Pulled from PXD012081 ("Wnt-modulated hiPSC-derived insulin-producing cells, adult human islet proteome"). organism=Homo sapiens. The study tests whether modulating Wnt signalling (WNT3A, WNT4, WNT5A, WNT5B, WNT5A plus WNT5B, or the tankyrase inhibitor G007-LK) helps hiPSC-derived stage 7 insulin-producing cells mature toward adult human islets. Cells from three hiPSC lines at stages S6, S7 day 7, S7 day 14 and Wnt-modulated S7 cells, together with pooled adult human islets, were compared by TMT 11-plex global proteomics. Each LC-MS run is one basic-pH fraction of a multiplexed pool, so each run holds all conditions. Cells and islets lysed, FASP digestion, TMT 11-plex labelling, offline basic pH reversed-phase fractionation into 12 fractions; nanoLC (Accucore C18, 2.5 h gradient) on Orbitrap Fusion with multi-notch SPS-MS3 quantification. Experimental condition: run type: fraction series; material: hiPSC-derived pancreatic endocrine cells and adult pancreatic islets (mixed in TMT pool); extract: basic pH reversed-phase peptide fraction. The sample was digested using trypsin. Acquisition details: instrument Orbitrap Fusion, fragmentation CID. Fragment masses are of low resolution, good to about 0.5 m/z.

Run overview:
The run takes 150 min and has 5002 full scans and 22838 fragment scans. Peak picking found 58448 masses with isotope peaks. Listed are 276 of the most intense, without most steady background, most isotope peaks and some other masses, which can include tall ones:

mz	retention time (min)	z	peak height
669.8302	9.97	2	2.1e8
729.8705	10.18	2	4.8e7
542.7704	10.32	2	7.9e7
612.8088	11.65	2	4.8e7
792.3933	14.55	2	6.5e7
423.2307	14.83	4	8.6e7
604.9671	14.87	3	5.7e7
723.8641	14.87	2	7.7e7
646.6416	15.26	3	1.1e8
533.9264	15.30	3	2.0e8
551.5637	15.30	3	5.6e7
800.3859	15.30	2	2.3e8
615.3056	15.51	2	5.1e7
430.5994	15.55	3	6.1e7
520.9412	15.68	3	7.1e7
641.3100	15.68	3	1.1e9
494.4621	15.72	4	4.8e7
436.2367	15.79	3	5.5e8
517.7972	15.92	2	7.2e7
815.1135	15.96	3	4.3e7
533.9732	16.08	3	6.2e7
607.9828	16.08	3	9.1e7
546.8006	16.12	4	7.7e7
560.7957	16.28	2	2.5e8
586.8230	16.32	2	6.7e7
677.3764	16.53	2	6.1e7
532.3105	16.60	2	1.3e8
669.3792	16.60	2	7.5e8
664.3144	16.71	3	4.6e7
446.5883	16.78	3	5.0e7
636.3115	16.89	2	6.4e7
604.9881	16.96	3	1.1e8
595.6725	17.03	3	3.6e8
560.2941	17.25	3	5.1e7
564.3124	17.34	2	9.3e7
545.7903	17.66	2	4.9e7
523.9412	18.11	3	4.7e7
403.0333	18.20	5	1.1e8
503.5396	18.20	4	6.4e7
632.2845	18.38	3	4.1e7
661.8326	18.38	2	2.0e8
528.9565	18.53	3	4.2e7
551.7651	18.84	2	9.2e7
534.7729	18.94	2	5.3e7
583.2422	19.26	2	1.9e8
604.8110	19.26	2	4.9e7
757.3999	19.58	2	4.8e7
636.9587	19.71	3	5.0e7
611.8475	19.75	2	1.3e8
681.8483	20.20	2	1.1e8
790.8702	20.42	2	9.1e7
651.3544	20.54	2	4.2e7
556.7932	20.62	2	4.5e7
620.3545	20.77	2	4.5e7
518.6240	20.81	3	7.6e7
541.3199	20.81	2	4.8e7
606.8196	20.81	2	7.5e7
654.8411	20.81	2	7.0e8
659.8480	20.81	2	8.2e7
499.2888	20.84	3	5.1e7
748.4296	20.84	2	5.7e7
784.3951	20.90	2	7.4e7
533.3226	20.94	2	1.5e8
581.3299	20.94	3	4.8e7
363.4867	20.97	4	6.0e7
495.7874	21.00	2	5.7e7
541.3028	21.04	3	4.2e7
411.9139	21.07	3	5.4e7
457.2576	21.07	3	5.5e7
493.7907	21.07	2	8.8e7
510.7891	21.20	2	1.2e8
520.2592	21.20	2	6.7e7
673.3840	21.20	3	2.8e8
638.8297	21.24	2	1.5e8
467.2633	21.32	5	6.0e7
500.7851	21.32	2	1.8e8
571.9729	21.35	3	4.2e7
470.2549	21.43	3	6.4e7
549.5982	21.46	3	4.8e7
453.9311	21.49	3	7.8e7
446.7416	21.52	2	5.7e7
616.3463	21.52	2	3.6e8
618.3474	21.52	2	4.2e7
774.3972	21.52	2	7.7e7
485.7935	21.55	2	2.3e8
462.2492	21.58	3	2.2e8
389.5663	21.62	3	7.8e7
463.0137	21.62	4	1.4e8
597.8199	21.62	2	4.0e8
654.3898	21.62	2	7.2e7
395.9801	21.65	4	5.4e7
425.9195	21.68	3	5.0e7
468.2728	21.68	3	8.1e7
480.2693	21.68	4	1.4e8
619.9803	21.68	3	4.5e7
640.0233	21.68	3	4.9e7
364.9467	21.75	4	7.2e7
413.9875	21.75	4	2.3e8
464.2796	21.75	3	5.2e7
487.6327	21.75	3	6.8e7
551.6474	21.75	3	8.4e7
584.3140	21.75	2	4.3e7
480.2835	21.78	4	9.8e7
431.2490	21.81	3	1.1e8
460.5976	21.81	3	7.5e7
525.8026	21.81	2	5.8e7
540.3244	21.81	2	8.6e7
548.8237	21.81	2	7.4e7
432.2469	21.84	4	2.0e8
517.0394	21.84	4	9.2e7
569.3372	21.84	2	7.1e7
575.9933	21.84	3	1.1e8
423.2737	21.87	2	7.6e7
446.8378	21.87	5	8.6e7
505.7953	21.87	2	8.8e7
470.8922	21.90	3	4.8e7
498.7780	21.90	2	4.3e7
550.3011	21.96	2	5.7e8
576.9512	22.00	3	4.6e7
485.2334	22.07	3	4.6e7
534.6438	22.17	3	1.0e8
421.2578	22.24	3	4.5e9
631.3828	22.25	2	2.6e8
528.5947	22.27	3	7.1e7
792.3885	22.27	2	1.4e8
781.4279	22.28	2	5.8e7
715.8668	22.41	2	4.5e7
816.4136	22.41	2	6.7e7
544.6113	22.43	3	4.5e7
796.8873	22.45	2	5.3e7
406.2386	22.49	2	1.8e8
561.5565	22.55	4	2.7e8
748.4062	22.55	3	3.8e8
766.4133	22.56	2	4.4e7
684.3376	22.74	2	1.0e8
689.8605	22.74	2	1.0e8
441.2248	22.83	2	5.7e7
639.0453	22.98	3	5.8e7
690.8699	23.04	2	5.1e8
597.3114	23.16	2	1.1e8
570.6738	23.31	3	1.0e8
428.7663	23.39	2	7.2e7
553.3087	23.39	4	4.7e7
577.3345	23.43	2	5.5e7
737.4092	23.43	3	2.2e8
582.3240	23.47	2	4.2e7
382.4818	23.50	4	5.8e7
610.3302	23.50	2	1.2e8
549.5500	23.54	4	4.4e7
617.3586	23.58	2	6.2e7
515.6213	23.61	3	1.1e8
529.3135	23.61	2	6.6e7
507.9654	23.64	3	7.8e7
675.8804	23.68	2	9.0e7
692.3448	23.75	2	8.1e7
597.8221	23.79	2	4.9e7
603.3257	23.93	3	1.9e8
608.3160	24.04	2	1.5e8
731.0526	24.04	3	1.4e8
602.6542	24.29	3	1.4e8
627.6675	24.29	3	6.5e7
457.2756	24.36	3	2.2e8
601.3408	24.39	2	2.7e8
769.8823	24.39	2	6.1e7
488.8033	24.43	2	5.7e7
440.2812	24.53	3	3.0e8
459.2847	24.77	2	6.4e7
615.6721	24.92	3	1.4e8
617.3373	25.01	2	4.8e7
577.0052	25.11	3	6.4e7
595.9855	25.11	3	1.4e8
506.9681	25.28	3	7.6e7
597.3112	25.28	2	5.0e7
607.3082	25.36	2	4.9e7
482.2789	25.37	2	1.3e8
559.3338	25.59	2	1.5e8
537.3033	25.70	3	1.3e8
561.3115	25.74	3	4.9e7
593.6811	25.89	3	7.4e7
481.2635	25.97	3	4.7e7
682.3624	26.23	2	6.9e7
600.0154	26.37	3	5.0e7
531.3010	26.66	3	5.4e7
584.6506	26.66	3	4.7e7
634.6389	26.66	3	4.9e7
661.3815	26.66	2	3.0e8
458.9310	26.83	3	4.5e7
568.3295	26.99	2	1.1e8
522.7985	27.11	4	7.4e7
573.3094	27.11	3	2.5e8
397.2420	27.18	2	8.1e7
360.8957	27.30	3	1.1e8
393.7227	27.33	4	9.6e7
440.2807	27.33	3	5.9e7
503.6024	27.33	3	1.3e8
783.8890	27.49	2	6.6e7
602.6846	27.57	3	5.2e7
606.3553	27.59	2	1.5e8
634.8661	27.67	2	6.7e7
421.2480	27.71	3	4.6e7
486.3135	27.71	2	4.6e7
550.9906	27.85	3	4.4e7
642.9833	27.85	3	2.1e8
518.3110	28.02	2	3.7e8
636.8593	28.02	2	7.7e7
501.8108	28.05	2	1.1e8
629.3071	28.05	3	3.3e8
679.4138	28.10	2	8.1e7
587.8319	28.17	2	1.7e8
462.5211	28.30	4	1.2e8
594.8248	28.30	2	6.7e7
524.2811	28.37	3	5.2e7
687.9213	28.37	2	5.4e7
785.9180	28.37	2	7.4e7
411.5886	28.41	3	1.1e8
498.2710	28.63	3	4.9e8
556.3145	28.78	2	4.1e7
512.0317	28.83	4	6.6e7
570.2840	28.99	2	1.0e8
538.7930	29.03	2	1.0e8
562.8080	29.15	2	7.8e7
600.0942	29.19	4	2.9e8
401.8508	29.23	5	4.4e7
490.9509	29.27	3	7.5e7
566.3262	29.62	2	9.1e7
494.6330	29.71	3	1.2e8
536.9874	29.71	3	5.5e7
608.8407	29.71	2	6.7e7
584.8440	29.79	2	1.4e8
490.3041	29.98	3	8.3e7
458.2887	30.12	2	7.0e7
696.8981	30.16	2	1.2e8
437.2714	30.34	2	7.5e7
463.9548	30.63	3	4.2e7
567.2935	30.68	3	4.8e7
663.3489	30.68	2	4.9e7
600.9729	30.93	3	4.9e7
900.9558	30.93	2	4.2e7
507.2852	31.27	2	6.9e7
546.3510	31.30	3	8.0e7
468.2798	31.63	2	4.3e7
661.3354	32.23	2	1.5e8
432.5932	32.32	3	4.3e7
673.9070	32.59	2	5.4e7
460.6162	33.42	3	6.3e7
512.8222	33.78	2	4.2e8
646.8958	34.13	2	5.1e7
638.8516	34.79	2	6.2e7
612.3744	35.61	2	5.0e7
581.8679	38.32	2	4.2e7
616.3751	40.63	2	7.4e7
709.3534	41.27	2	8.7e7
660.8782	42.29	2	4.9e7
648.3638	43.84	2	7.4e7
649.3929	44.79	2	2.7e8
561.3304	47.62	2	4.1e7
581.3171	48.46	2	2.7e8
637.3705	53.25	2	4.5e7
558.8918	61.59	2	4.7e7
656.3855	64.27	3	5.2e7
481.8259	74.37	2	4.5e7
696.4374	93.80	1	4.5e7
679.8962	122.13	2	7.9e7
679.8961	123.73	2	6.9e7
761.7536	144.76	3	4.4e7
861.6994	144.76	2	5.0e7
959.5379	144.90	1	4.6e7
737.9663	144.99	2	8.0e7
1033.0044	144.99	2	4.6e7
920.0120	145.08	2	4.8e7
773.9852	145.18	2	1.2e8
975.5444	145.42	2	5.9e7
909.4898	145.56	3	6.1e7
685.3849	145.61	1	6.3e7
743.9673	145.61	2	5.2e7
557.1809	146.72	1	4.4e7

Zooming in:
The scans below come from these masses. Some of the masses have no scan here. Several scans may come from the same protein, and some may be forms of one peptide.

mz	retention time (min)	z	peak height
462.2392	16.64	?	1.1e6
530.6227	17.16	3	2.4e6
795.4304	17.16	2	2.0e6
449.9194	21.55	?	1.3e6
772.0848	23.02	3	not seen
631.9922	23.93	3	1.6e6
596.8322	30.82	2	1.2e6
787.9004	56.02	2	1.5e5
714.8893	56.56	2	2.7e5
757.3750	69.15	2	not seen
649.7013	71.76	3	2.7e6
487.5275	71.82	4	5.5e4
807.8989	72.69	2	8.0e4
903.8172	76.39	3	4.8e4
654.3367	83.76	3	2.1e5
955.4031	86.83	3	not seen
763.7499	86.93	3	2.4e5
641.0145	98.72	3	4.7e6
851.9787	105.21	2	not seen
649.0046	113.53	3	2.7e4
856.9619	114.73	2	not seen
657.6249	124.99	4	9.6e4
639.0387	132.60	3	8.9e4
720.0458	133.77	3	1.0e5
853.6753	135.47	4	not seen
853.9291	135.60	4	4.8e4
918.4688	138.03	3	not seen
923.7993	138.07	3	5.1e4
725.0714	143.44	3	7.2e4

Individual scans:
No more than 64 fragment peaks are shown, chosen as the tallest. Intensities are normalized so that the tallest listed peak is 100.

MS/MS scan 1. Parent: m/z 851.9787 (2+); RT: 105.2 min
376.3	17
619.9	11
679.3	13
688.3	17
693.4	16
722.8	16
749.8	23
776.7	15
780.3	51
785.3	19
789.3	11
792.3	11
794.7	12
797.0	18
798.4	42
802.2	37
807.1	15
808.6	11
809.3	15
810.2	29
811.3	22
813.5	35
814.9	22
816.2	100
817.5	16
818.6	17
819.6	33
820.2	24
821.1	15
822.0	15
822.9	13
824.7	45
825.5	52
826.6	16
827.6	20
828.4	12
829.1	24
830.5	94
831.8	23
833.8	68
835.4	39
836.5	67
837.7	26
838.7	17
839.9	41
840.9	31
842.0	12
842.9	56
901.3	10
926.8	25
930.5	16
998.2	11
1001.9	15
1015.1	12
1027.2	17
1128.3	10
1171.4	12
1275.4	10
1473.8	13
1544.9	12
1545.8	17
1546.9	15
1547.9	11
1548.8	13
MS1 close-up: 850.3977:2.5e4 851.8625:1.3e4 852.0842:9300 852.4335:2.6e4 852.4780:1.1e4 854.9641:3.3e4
Suggested sequence: (tmt)-PTFLNQLQSGVNR
Conf.: possible, 60%
Source protein: Cytoplasmic dynein 1 heavy chain 1 (DYNC1H1, Q14204), if the peptide is right
Ions assigned: b4 688.3, b5-NH3 785.3, b5 802.2, p-H2O++ 842.9, y8 901.3, b6 930.5

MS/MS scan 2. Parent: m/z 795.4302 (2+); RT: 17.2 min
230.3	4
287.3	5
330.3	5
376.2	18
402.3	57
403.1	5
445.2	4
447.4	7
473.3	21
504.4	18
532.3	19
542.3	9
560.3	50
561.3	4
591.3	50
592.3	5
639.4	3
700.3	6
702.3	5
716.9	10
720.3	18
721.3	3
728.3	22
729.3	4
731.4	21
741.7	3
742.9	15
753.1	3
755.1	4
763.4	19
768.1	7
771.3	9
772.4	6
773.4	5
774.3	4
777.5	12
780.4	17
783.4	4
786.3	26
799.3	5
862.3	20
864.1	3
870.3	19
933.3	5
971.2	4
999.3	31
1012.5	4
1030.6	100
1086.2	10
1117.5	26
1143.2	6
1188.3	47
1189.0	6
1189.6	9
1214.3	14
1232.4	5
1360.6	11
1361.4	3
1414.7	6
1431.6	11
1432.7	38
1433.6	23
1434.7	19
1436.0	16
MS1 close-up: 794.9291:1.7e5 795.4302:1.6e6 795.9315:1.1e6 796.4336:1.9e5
Suggested sequence: (tmt)-GDASPAAAESGAK(tmt)
Conf.: confident, 99%
Source protein: Myristoylated alanine-rich C-kinase substrate (MARCKS, P29966)
Ions assigned: b1 287.3, y1 376.2, b2 402.3, b2 isotope 403.1, a3 445.2, y2 447.4, b3 473.3, y3 504.4, a4 532.3, b4-H2O 542.3, b4 560.3, b4 isotope 561.3, y4 591.3, y4 isotope 592.3, b5-H2O 639.4, a6 700.3, y5-H2O 702.3, y5 720.3, y5 isotope 721.3, b6 728.3, b6 isotope 729.3, a7 771.3, p-H2O++ 786.3, b7 799.3, y7 862.3, b8 870.3, y8 933.3, b9 999.3, y9-H2O 1012.5, y9 1030.6, y10 1117.5, y11 1188.3, b12 1214.3

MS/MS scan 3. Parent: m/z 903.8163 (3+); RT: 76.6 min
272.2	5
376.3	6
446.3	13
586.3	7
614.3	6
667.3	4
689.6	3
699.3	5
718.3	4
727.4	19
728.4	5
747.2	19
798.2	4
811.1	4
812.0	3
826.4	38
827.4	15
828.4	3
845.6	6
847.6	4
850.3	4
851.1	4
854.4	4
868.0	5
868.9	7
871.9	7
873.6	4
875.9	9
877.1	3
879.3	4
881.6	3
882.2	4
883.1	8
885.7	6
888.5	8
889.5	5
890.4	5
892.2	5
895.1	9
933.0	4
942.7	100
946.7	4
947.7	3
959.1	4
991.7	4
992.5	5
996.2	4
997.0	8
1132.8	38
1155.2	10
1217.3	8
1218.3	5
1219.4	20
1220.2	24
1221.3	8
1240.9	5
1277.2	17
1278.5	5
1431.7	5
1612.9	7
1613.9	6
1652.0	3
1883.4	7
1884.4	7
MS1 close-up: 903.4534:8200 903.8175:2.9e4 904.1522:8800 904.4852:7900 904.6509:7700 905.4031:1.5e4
Suggested sequence: (tmt)-SEPALVPPK(tmt)DEEAAVSTEEPR
Conf.: confident, 99%
Source protein: Protein prenyltransferase alpha subunit repeat-containing protein 1 (PTAR1, Q7Z6K3)
Ions assigned: y2 272.2, b2 446.3, a4 586.3, b9++ 689.6, y6 718.3, b5 727.4, b5 isotope 728.4, b10++ 747.2, b6 826.4, b6 isotope 827.4, y13++ 845.6, b12++ 875.9, y8 888.5, y8 isotope 889.5, y15++ 942.7, y19++ 1132.8, b18++ 1155.2, y11 1217.3, y11 isotope 1218.3, b19++ 1219.4

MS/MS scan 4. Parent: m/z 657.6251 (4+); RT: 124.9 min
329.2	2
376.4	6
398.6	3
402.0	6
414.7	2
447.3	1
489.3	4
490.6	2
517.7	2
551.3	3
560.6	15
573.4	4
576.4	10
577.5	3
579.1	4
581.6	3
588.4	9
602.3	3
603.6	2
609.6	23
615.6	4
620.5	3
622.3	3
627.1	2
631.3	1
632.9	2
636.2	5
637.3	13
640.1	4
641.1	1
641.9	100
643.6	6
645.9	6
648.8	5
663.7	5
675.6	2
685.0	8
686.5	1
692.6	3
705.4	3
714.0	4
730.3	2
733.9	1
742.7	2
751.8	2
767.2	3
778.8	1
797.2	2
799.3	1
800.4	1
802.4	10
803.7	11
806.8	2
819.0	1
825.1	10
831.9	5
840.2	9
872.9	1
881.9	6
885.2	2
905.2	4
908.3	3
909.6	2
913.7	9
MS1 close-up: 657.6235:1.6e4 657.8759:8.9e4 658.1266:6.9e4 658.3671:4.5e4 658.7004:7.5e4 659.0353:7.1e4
Suggested sequence: (tmt)-VYFRLPRPPPPEM(ox)PESLK(tmt)
Conf.: confident, 99%
Source protein: Solute carrier family 25 member 3 (SLC25A3, Q00325)
Ions assigned: y1 376.4, y2 489.3, b12+++ 560.6, y3 576.4, y3 isotope 577.5, y8++ 588.4, b13+++ 609.6, y9++ 637.3, b14+++ 641.9, y4 705.4, y5 802.4, b12++ 840.2, b13++ 913.7

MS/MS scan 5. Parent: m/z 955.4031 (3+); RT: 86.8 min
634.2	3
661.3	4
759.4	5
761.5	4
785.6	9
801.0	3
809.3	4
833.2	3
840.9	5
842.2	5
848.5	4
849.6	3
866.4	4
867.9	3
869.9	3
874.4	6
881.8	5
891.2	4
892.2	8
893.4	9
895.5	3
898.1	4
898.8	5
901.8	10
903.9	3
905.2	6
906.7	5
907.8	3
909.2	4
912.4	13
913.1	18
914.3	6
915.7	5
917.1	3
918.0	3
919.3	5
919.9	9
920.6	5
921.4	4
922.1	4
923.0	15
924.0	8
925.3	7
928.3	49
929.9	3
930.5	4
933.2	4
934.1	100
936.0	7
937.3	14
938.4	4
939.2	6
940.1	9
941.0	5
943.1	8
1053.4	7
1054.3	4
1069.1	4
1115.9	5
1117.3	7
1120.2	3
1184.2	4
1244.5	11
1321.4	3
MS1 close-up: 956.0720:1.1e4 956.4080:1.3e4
Suggested sequence: (tmt)-M(ox)PC(cam)PPEC(cam)PESLHDLM(ox)C(cam)QC(cam)WR
Conf.: probable, 90%
Source protein: Proto-oncogene tyrosine-protein kinase Src (SRC, P12931)
Ions assigned: b3 634.2, y5 809.3, y19++ 1244.5, y9 1321.4

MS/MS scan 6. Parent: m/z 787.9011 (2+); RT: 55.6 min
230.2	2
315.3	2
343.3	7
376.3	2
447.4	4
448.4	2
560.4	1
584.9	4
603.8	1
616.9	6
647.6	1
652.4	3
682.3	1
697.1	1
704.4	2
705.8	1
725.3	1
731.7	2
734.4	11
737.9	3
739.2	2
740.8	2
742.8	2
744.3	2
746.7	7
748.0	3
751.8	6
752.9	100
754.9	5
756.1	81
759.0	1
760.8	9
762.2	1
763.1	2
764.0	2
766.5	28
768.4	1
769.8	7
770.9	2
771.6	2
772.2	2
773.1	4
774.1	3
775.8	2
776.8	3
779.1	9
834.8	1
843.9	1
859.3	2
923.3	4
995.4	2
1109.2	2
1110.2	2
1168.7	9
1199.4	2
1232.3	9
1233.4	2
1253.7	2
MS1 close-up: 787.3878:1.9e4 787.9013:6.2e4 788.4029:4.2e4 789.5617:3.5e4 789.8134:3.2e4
Suggested sequence: none found

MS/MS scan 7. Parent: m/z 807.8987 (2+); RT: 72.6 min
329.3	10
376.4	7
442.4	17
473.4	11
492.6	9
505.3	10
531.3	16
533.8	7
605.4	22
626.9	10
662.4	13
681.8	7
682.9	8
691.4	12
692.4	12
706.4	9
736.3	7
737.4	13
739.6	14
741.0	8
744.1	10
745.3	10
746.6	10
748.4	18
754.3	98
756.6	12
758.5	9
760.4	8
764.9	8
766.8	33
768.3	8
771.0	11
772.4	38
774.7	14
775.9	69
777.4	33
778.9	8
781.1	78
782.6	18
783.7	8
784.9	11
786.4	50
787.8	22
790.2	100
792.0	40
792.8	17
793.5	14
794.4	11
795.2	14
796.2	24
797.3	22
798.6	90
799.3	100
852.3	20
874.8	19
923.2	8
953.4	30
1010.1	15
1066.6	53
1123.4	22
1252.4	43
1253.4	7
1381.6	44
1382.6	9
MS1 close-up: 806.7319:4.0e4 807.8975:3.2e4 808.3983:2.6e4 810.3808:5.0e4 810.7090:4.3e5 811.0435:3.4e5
Suggested sequence: (tmt)-VLYSNM(ox)LGEENT
Conf.: confident, 99%
Source protein: Solute carrier family 25 member 3 (SLC25A3, Q00325)
Ions assigned: b1 329.3, b2 442.4, b3 605.4, y6 662.4, p-H2O++ 799.3, y8 923.2, b6 953.4, y9 1010.1, b7 1066.6, b8 1123.4, b9 1252.4, b9 isotope 1253.4, b10 1381.6, b10 isotope 1382.6

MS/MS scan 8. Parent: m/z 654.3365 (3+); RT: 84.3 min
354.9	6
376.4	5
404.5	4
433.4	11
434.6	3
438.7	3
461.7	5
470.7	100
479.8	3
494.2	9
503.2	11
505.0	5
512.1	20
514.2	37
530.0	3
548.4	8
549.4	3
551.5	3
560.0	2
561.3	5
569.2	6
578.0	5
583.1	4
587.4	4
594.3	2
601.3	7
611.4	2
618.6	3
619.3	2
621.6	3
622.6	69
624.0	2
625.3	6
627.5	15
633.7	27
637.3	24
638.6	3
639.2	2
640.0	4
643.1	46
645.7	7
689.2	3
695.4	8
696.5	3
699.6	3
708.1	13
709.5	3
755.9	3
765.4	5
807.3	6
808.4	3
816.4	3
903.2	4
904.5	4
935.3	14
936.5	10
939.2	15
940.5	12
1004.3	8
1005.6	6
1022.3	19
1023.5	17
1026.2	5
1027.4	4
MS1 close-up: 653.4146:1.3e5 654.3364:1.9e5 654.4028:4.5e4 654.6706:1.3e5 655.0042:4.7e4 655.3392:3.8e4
Suggested sequence: (tmt)-MAIM(diox)VQSPM(ox)FDGK(tmt)
Conf.: possible, 60%
Next best: (tmt)-M(diox)AIMVQSPM(ox)FDGK(tmt) (unlikely, 20%); (tmt)-MAIM(diox)VQSP(ox)MFDGK(tmt) (unlikely, 5%)
These differ only in where the modification sits.
Source protein: Poly [ADP-ribose] polymerase 1 (PARP1, P09874)
Ions assigned (first sequence): y2 433.4, y2 isotope 434.6, y6++ 470.7, b7++ 512.1, y7++ 514.2, y3 548.4, y3 isotope 549.4, y9++ 627.5, b9++ 633.7, y4 695.4, y4 isotope 696.5, b4 708.1, b5 807.3, b5 isotope 808.4, b6 935.3, y6 939.2, b7-H2O 1004.3, b7 1022.3

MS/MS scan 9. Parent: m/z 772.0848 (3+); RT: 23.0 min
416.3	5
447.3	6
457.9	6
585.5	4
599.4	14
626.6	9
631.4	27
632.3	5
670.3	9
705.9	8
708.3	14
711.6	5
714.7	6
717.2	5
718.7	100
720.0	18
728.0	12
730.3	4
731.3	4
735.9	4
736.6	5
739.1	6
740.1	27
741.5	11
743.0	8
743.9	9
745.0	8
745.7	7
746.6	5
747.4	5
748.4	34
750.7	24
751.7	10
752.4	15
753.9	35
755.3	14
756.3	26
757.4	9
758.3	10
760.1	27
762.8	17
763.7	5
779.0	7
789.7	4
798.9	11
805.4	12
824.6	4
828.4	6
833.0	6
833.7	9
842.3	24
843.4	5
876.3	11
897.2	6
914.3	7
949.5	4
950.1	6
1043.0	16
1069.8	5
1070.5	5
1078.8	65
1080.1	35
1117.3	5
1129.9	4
Suggested sequence: (tmt)-GEAAAERPGEAAVASSPSK(tmt)A
Conf.: confident, 99%
Source protein: Myristoylated alanine-rich C-kinase substrate (MARCKS, P29966)
Ions assigned: b2 416.3, y2 447.3, b10++ 599.4, y4 631.4, y4 isotope 632.3, b12++ 670.3, b13++ 720.0, b14++ 755.3, b6 758.3, y14++ 779.0, b15++ 798.9, y6 805.4, b16++ 842.3, y18++ 950.1

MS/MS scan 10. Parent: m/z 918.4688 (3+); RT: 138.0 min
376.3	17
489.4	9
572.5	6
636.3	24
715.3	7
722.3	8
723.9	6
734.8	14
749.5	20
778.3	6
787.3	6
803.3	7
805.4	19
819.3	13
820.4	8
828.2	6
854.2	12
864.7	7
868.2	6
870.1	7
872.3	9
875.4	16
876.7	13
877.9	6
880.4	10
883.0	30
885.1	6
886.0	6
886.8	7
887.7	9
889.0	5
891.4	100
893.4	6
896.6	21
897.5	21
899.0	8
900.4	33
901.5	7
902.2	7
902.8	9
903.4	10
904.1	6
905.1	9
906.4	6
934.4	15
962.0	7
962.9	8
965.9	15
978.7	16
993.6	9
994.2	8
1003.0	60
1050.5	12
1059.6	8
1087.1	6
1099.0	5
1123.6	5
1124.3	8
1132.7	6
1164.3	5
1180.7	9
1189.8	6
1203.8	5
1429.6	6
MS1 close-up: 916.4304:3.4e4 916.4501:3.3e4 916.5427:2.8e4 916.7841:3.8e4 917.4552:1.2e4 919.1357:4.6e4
Suggested sequence: (tmt)-W(ox)QASSLPADDLC(cam)TENAIM(ox)LK(tmt)
Conf.: likely, 70%
Source protein: Cytoplasmic dynein 1 heavy chain 1 (DYNC1H1, Q14204), if the peptide is right
Ions assigned: y1 376.3, y2 489.4, y3 636.3, b11++ 715.3, y4 749.5, b5 805.4, y13++ 870.1, b6-H2O 900.4, b16++ 1003.0, b17-H2O++ 1050.5, b17++ 1059.6, b19-H2O++ 1180.7, b11 1429.6

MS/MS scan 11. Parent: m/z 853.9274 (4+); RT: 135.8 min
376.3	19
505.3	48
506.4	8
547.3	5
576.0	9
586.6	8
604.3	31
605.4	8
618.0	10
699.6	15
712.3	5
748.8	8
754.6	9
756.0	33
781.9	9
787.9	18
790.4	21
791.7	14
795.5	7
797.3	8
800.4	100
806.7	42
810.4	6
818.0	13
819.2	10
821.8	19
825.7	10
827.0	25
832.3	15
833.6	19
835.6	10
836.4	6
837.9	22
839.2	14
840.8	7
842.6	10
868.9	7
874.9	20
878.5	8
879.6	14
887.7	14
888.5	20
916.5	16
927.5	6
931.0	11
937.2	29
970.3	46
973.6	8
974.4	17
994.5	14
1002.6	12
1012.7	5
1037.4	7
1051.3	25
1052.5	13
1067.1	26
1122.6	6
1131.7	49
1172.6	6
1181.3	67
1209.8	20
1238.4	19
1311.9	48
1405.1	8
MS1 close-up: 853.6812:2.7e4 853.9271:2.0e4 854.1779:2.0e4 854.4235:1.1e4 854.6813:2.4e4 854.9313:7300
Suggested sequence: (tmt)-K(tmt)VC(cam)QEMYLTYGDGEEVGGM(ox)WVEK(tmt) with an M+1 precursor
Conf.: probable, 95%
Source protein: Cytoplasmic dynein 1 heavy chain 1 (DYNC1H1, Q14204)
Ions assigned: y1 376.3, y2 505.3, y2 isotope 506.4, y8++ 576.0, y3 604.3, y3 isotope 605.4, b6++ 618.0, b7++ 699.6, b8++ 756.0, y12-H2O++ 781.9, y4 790.4, b9++ 806.7, y13-H2O++ 810.4, b11++ 916.5, y5 937.2, b4 974.4, y6 994.5, b13++ 1002.6, y7 1051.3, b14++ 1067.1, b15-H2O++ 1122.6, b15++ 1131.7, b16++ 1181.3, b17++ 1209.8, b18++ 1238.4, b19++ 1311.9

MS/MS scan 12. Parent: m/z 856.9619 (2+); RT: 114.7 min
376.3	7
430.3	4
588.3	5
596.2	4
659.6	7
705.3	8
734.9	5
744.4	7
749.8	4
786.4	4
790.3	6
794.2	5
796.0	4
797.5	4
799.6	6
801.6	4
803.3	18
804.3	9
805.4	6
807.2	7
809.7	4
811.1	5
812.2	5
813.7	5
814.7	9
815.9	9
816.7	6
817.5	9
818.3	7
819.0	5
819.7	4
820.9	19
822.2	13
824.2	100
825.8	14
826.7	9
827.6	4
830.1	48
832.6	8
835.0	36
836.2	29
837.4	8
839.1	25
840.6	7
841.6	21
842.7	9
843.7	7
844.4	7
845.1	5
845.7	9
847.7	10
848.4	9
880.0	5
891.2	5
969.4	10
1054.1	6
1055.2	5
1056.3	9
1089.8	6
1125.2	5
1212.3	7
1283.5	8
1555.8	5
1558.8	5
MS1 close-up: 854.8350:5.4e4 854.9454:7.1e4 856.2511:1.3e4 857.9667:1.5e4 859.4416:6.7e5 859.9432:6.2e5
Suggested sequence: (tmt)-SIASAYFSPLTGNR
Conf.: probable, 90%
Source protein: WD repeat-containing protein 76 (WDR76, Q9H967)
Ions assigned: b2 430.3, b4 588.3, y7 744.4, a6 794.2, b6 822.2, p-H2O++ 847.7, b7 969.4, b8 1056.3, y12 1283.5

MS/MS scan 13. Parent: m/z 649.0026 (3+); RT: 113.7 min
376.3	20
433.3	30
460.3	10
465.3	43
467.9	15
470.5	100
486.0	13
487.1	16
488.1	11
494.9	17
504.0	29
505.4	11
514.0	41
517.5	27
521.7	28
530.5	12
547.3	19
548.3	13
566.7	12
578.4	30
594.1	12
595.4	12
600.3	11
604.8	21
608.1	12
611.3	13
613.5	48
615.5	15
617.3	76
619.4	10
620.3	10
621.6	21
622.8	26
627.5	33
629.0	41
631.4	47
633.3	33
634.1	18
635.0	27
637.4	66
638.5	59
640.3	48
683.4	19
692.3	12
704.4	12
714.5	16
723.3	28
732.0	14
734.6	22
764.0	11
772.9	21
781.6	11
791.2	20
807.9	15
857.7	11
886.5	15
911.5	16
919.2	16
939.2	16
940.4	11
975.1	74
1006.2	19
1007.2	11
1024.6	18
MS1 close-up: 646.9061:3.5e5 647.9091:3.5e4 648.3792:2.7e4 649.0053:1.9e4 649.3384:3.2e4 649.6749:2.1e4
Suggested sequence: (tmt)-M(ox)AIMVQSPM(ox)FDGK(tmt)
Conf.: possible, 55%
Next best: (tmt)-MAIM(ox)VQSPM(ox)FDGK(tmt) (unlikely, 35%)
These differ only in where the modification sits.
Source protein: Poly [ADP-ribose] polymerase 1 (PARP1, P09874)
Ions assigned (first sequence): y1 376.3, y2 433.3, b6++ 460.3, y6++ 470.5, b7++ 504.0, y7++ 514.0, y9++ 627.5, b4 692.3

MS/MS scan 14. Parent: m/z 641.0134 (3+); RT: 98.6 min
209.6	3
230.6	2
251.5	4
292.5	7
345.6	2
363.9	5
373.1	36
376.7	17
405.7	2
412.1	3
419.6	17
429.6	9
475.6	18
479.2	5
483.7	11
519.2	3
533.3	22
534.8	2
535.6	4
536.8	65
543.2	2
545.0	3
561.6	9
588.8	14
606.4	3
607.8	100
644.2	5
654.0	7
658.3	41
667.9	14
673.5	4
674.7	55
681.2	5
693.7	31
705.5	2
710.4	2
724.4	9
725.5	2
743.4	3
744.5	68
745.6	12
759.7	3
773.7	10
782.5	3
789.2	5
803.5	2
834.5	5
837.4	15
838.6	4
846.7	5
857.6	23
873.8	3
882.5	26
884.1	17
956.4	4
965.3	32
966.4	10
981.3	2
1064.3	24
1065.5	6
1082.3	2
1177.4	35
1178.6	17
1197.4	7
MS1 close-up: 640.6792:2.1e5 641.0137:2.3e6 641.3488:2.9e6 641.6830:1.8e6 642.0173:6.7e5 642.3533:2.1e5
Suggested sequence: (tmt)-DSELYQVLHAC(cam)K(tmt)
Conf.: confident, 99%
Source protein: Dihydropyrimidinase-related protein 5 (DPYSL5, Q9BPU6)
Ions assigned: y4++ 373.1, y5++ 429.6, y2-NH3 519.2, b9++ 658.3, y9++ 681.2, b10++ 693.7, y4 744.5, b11++ 773.7, y11++ 789.2, b5 837.4, b5 isotope 838.6, y5 857.6, b6 965.3, b6 isotope 966.4, b7 1064.3

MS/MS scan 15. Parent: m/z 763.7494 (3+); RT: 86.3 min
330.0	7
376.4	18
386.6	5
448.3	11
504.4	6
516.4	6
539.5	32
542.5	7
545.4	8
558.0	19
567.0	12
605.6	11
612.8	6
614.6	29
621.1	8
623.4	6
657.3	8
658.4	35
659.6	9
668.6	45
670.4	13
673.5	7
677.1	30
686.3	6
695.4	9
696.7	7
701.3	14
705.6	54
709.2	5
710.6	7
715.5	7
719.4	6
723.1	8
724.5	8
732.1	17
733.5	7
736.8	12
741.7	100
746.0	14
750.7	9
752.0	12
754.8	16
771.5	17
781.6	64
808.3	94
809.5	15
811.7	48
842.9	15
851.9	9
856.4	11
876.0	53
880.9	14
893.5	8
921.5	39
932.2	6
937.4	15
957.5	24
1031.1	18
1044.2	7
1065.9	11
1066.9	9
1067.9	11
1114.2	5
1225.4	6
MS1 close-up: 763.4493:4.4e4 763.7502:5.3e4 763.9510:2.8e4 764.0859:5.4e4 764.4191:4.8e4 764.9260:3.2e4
Suggested sequence: (tmt)-HNDVIPTM(ox)AQGVIEYK(tmt)
Conf.: confident, 99%
Source protein: [Pyruvate dehydrogenase (acetyl-transferring)] kinase isozyme 1, mitochondrial (PDK1, Q15118)
Ions assigned: y1 376.4, y2 539.5, b9++ 612.8, y3 668.6, b10++ 677.1, b4 695.4, b11-H2O++ 696.7, b11++ 705.6, y11++ 741.7, b12-H2O++ 746.0, b12++ 754.8, y4 781.6, b13++ 811.7, b14++ 876.0, b15++ 957.5, y7 1065.9, y7 isotope 1066.9

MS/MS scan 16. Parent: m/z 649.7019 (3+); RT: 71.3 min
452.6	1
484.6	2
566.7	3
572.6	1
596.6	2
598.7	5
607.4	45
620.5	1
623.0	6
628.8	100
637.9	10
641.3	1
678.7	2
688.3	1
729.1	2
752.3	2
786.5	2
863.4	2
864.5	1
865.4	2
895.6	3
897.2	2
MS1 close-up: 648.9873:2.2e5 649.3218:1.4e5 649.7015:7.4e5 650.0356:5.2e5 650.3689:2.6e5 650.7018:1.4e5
Suggested sequence: (tmt)-M(ox)IFDVESM(ox)K(tmt)K(tmt)
Conf.: probable, 90%
Source protein: Poly [ADP-ribose] polymerase 1 (PARP1, P09874)
Ions assigned: b8++ 607.4

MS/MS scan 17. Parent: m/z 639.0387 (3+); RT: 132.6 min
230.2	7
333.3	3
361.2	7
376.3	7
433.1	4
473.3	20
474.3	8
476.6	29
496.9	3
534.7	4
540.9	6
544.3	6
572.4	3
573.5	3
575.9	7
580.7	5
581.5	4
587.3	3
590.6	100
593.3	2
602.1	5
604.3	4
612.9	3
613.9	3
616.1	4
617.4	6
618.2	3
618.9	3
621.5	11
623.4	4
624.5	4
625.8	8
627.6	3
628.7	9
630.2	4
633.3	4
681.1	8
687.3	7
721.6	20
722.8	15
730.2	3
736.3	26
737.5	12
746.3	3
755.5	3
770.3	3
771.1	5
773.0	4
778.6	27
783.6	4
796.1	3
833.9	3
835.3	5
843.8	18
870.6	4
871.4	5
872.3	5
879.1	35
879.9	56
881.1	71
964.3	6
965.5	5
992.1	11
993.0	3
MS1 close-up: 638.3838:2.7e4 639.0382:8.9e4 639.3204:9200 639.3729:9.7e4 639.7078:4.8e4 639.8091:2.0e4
Suggested sequence: (tmt)-MIFDVESMK(tmt)K(tmt)
Conf.: confident, 99%
Source protein: Poly [ADP-ribose] polymerase 1 (PARP1, P09874)
Ions assigned: a1 333.3, b1 361.2, y1 376.3, y4++ 476.6, y5++ 540.9, y6++ 590.6, b3 621.5, y8++ 721.6, b4 736.3

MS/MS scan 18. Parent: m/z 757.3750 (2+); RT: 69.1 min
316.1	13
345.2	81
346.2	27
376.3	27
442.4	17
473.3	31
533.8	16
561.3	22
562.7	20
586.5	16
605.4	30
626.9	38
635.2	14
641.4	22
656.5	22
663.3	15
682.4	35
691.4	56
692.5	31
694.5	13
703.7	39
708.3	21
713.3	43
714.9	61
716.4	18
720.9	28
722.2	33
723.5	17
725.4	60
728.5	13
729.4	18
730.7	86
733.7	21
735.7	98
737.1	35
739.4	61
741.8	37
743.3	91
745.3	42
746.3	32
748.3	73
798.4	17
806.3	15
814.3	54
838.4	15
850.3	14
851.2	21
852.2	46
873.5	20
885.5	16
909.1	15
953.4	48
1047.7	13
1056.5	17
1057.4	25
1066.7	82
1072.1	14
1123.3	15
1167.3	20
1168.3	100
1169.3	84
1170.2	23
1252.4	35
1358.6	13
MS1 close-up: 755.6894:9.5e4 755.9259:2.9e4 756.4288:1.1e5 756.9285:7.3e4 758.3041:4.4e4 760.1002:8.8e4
Compared with scan 7, the neutral mass is about 101.05 Da lighter. Recurring here: scan 7's b2, b3, b6 and b7. Moved by the same mass: that scan's y6 to 561.3 (y5 here), y9 to 909.1 (y8 here).
Suggested sequence: (tmt)-VLYSNM(ox)LGEEN
Conf.: confident, 99%
Source protein: Solute carrier family 25 member 3 (SLC25A3, Q00325)
Ions assigned: b2 442.4, y5 561.3, b3 605.4, y6 708.3, p-H2O++ 748.3, b5 806.3, y8 909.1, b6 953.4, b7 1066.7

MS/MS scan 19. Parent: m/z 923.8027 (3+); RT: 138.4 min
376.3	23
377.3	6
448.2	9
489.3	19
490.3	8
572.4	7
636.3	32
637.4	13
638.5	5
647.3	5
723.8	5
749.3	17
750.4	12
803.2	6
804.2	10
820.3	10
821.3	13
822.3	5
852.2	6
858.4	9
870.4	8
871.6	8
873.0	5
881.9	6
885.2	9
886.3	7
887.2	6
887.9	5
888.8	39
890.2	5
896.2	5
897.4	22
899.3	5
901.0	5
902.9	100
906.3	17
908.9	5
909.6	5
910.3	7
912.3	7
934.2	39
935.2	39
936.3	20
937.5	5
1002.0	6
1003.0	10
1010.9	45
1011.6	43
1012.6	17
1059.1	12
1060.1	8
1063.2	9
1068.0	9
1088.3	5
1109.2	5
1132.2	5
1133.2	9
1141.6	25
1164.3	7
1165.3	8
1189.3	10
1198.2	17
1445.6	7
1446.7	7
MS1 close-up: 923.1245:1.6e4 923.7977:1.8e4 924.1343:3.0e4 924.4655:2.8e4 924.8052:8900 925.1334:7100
Suggested sequence: (tmt)-W(diox)QASSLPADDLC(cam)TENAIM(ox)LK(tmt)
Conf.: probable, 90%
Source protein: Cytoplasmic dynein 1 heavy chain 1 (DYNC1H1, Q14204)
Ions assigned: y1 376.3, y1 isotope 377.3, b1 448.2, y2 489.3, y2 isotope 490.3, y3 636.3, y3 isotope 637.4, b3 647.3, y4 749.3, b5-NH3 804.2, y5 820.3, b5 821.3, b5 isotope 822.3, a6 906.3, y6 or b6 934.2, b16-H2O++ 1002.0, b16++ 1010.9, b17++ 1068.0, b11 1445.6, b11 isotope 1446.7

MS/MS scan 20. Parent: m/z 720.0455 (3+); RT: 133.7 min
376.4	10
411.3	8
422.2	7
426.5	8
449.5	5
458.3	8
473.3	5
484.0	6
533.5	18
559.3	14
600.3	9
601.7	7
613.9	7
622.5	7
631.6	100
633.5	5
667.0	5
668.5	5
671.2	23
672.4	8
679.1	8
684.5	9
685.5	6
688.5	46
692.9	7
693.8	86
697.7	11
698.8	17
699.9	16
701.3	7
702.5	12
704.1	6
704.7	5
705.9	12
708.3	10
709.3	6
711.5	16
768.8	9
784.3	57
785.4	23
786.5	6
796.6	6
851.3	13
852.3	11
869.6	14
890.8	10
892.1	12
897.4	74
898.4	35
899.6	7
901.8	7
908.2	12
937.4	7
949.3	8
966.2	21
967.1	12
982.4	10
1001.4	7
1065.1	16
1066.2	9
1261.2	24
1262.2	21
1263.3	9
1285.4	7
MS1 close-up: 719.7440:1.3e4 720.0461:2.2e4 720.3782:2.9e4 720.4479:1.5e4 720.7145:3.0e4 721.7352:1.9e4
Suggested sequence: (tmt)-LQEALLPVVDYEHC(cam)SR
Conf.: confident, 99%
Source protein: Chymotrypsin-like elastase family member 3B (CELA3B, P08861)
Ions assigned: y8++ 533.5, y4 559.3, b3 600.3, y10++ 631.6, b4 671.2, b4 isotope 672.4, b5 784.3, b5 isotope 785.4, y6 851.3, b6 897.4, b6 isotope 898.4, y15++ 908.2, y7 966.2, y7 isotope 967.1, y8 1065.1, y8 isotope 1066.2, y10 1261.2, y10 isotope 1262.2

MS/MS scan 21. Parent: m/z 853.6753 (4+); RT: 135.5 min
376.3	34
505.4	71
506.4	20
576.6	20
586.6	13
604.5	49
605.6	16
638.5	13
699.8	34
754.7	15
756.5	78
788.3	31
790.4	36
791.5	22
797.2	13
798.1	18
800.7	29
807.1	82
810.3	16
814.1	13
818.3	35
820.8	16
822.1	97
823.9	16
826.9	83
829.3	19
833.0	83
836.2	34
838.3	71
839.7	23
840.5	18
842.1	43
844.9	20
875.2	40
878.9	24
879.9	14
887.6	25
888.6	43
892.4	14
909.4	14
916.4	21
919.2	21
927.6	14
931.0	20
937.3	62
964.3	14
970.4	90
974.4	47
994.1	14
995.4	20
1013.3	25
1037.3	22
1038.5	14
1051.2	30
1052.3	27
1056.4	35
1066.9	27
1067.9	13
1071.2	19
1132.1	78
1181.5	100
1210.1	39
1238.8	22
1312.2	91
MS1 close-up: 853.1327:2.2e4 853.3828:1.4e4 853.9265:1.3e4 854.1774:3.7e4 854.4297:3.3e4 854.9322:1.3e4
Suggested sequence: (tmt)-K(tmt)VC(cam)QEMYLTYGDGEEVGGM(ox)WVEK(tmt)
Conf.: confident, 98%
Source protein: Cytoplasmic dynein 1 heavy chain 1 (DYNC1H1, Q14204)
Ions assigned: y1 376.3, y2 505.4, y2 isotope 506.4, y3 604.5, y3 isotope 605.6, y4 790.4, y4 isotope 791.5, b11++ 916.4, y5 937.3, b12++ or b4 974.4, b14++ 1066.9, b16++ 1181.5, b17++ 1210.1

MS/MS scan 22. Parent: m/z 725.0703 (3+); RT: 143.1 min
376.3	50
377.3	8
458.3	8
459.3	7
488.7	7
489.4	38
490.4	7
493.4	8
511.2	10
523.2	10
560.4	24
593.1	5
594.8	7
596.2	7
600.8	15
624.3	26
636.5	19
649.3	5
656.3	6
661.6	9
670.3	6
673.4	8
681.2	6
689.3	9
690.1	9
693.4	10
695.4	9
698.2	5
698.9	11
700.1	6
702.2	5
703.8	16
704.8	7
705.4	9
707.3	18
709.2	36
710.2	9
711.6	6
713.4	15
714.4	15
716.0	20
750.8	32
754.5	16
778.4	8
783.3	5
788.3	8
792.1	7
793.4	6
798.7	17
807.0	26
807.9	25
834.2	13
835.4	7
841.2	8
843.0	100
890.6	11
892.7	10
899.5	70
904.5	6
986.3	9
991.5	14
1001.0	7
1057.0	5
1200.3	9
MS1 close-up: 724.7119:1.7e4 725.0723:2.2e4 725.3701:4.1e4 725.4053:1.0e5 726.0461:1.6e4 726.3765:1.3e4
Suggested sequence: (tmt)-QWQTNVDVANDLALK(tmt)
Conf.: confident, 99%
Source protein: Dystrophin (DMD, P11532)
Ions assigned: y1 376.3, y1 isotope 377.3, y2 489.4, y2 isotope 490.4, y3 560.4, b8++ 600.8, b9++ 636.5, y4 673.4, b10++ 693.4, b11++ 750.8, b12-H2O++ 798.7, b13-H2O++ 834.2, b13++ 843.0, b14-H2O++ 890.6, b14++ 899.5

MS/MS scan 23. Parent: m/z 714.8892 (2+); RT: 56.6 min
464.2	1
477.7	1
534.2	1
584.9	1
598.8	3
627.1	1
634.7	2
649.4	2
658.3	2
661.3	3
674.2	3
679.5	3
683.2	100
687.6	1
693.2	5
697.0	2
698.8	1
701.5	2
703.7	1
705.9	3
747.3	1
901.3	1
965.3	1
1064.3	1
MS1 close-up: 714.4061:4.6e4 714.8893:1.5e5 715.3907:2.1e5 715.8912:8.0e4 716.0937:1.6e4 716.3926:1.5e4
Suggested sequence: (tmt)-AYGILM(ox)ATTSR
Conf.: probable, 90%
Source protein: Neurexin-1 (NRXN1, Q9ULB1)
Ions assigned: p-H2O++ 705.9

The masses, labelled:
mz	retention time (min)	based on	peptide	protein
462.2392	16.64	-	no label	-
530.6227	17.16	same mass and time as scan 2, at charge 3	(tmt)-GDASPAAAESGAK(tmt)	MARCKS
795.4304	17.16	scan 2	(tmt)-GDASPAAAESGAK(tmt)	MARCKS
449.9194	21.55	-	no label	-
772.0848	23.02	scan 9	(tmt)-GEAAAERPGEAAVASSPSK(tmt)A	MARCKS
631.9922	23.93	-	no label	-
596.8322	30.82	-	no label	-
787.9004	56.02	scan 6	no label	-
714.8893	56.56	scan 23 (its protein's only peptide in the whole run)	(tmt)-AYGILM(ox)ATTSR	NRXN1 (rests on one peptide)
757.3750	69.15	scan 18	(tmt)-VLYSNM(ox)LGEEN	SLC25A3
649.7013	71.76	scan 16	(tmt)-M(ox)IFDVESM(ox)K(tmt)K(tmt)	PARP1
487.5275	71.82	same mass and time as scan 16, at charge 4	(tmt)-M(ox)IFDVESM(ox)K(tmt)K(tmt)	PARP1
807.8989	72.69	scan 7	(tmt)-VLYSNM(ox)LGEENT	SLC25A3
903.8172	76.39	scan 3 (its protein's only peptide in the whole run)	(tmt)-SEPALVPPK(tmt)DEEAAVSTEEPR	PTAR1 (rests on one peptide)
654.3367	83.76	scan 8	(tmt)-MAIM(diox)VQSPM(ox)FDGK(tmt) (site uncertain)	PARP1
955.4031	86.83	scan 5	(tmt)-M(ox)PC(cam)PPEC(cam)PESLHDLM(ox)C(cam)QC(cam)WR	SRC
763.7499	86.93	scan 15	(tmt)-HNDVIPTM(ox)AQGVIEYK(tmt)	PDK1
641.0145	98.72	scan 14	(tmt)-DSELYQVLHAC(cam)K(tmt)	DPYSL5
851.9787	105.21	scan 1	(tmt)-PTFLNQLQSGVNR (uncertain)	DYNC1H1, if the peptide is right
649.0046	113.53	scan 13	(tmt)-M(ox)AIMVQSPM(ox)FDGK(tmt) (site uncertain)	PARP1
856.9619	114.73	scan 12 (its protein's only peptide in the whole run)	(tmt)-SIASAYFSPLTGNR	WDR76 (rests on one peptide)
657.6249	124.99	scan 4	(tmt)-VYFRLPRPPPPEM(ox)PESLK(tmt)	SLC25A3
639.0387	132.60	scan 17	(tmt)-MIFDVESMK(tmt)K(tmt)	PARP1
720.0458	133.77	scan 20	(tmt)-LQEALLPVVDYEHC(cam)SR	CELA3B
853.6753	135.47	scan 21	(tmt)-K(tmt)VC(cam)QEMYLTYGDGEEVGGM(ox)WVEK(tmt)	DYNC1H1
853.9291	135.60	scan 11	(tmt)-K(tmt)VC(cam)QEMYLTYGDGEEVGGM(ox)WVEK(tmt) with an M+1 precursor	DYNC1H1
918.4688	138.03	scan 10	(tmt)-W(ox)QASSLPADDLC(cam)TENAIM(ox)LK(tmt) (uncertain)	DYNC1H1, if the peptide is right
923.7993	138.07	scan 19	(tmt)-W(diox)QASSLPADDLC(cam)TENAIM(ox)LK(tmt)	DYNC1H1
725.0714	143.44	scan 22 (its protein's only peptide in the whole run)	(tmt)-QWQTNVDVANDLALK(tmt)	DMD (rests on one peptide)

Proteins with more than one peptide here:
- Scans 2 and 9: 2 peptides of Myristoylated alanine-rich C-kinase substrate (MARCKS, P29966). These scans cover residues 12-31 and 43-55 of its 332 residues.
- Scans 4, 7 and 18: 3 peptides of Solute carrier family 25 member 3 (SLC25A3, Q00325). These scans cover residues 146-157 and 338-355 of its 362 residues.
- Scans 8, 13, 16 and 17: 2 peptides of Poly [ADP-ribose] polymerase 1 (PARP1, P09874). These scans cover residues 35-47 and 675-684 of its 1014 residues.
- Scans 11, 19 and 21: 2 peptides of Cytoplasmic dynein 1 heavy chain 1 (DYNC1H1, Q14204). These scans cover residues 2184-2206 and 3562-3581 of its 4646 residues. Scans 1 and 10 may belong here too.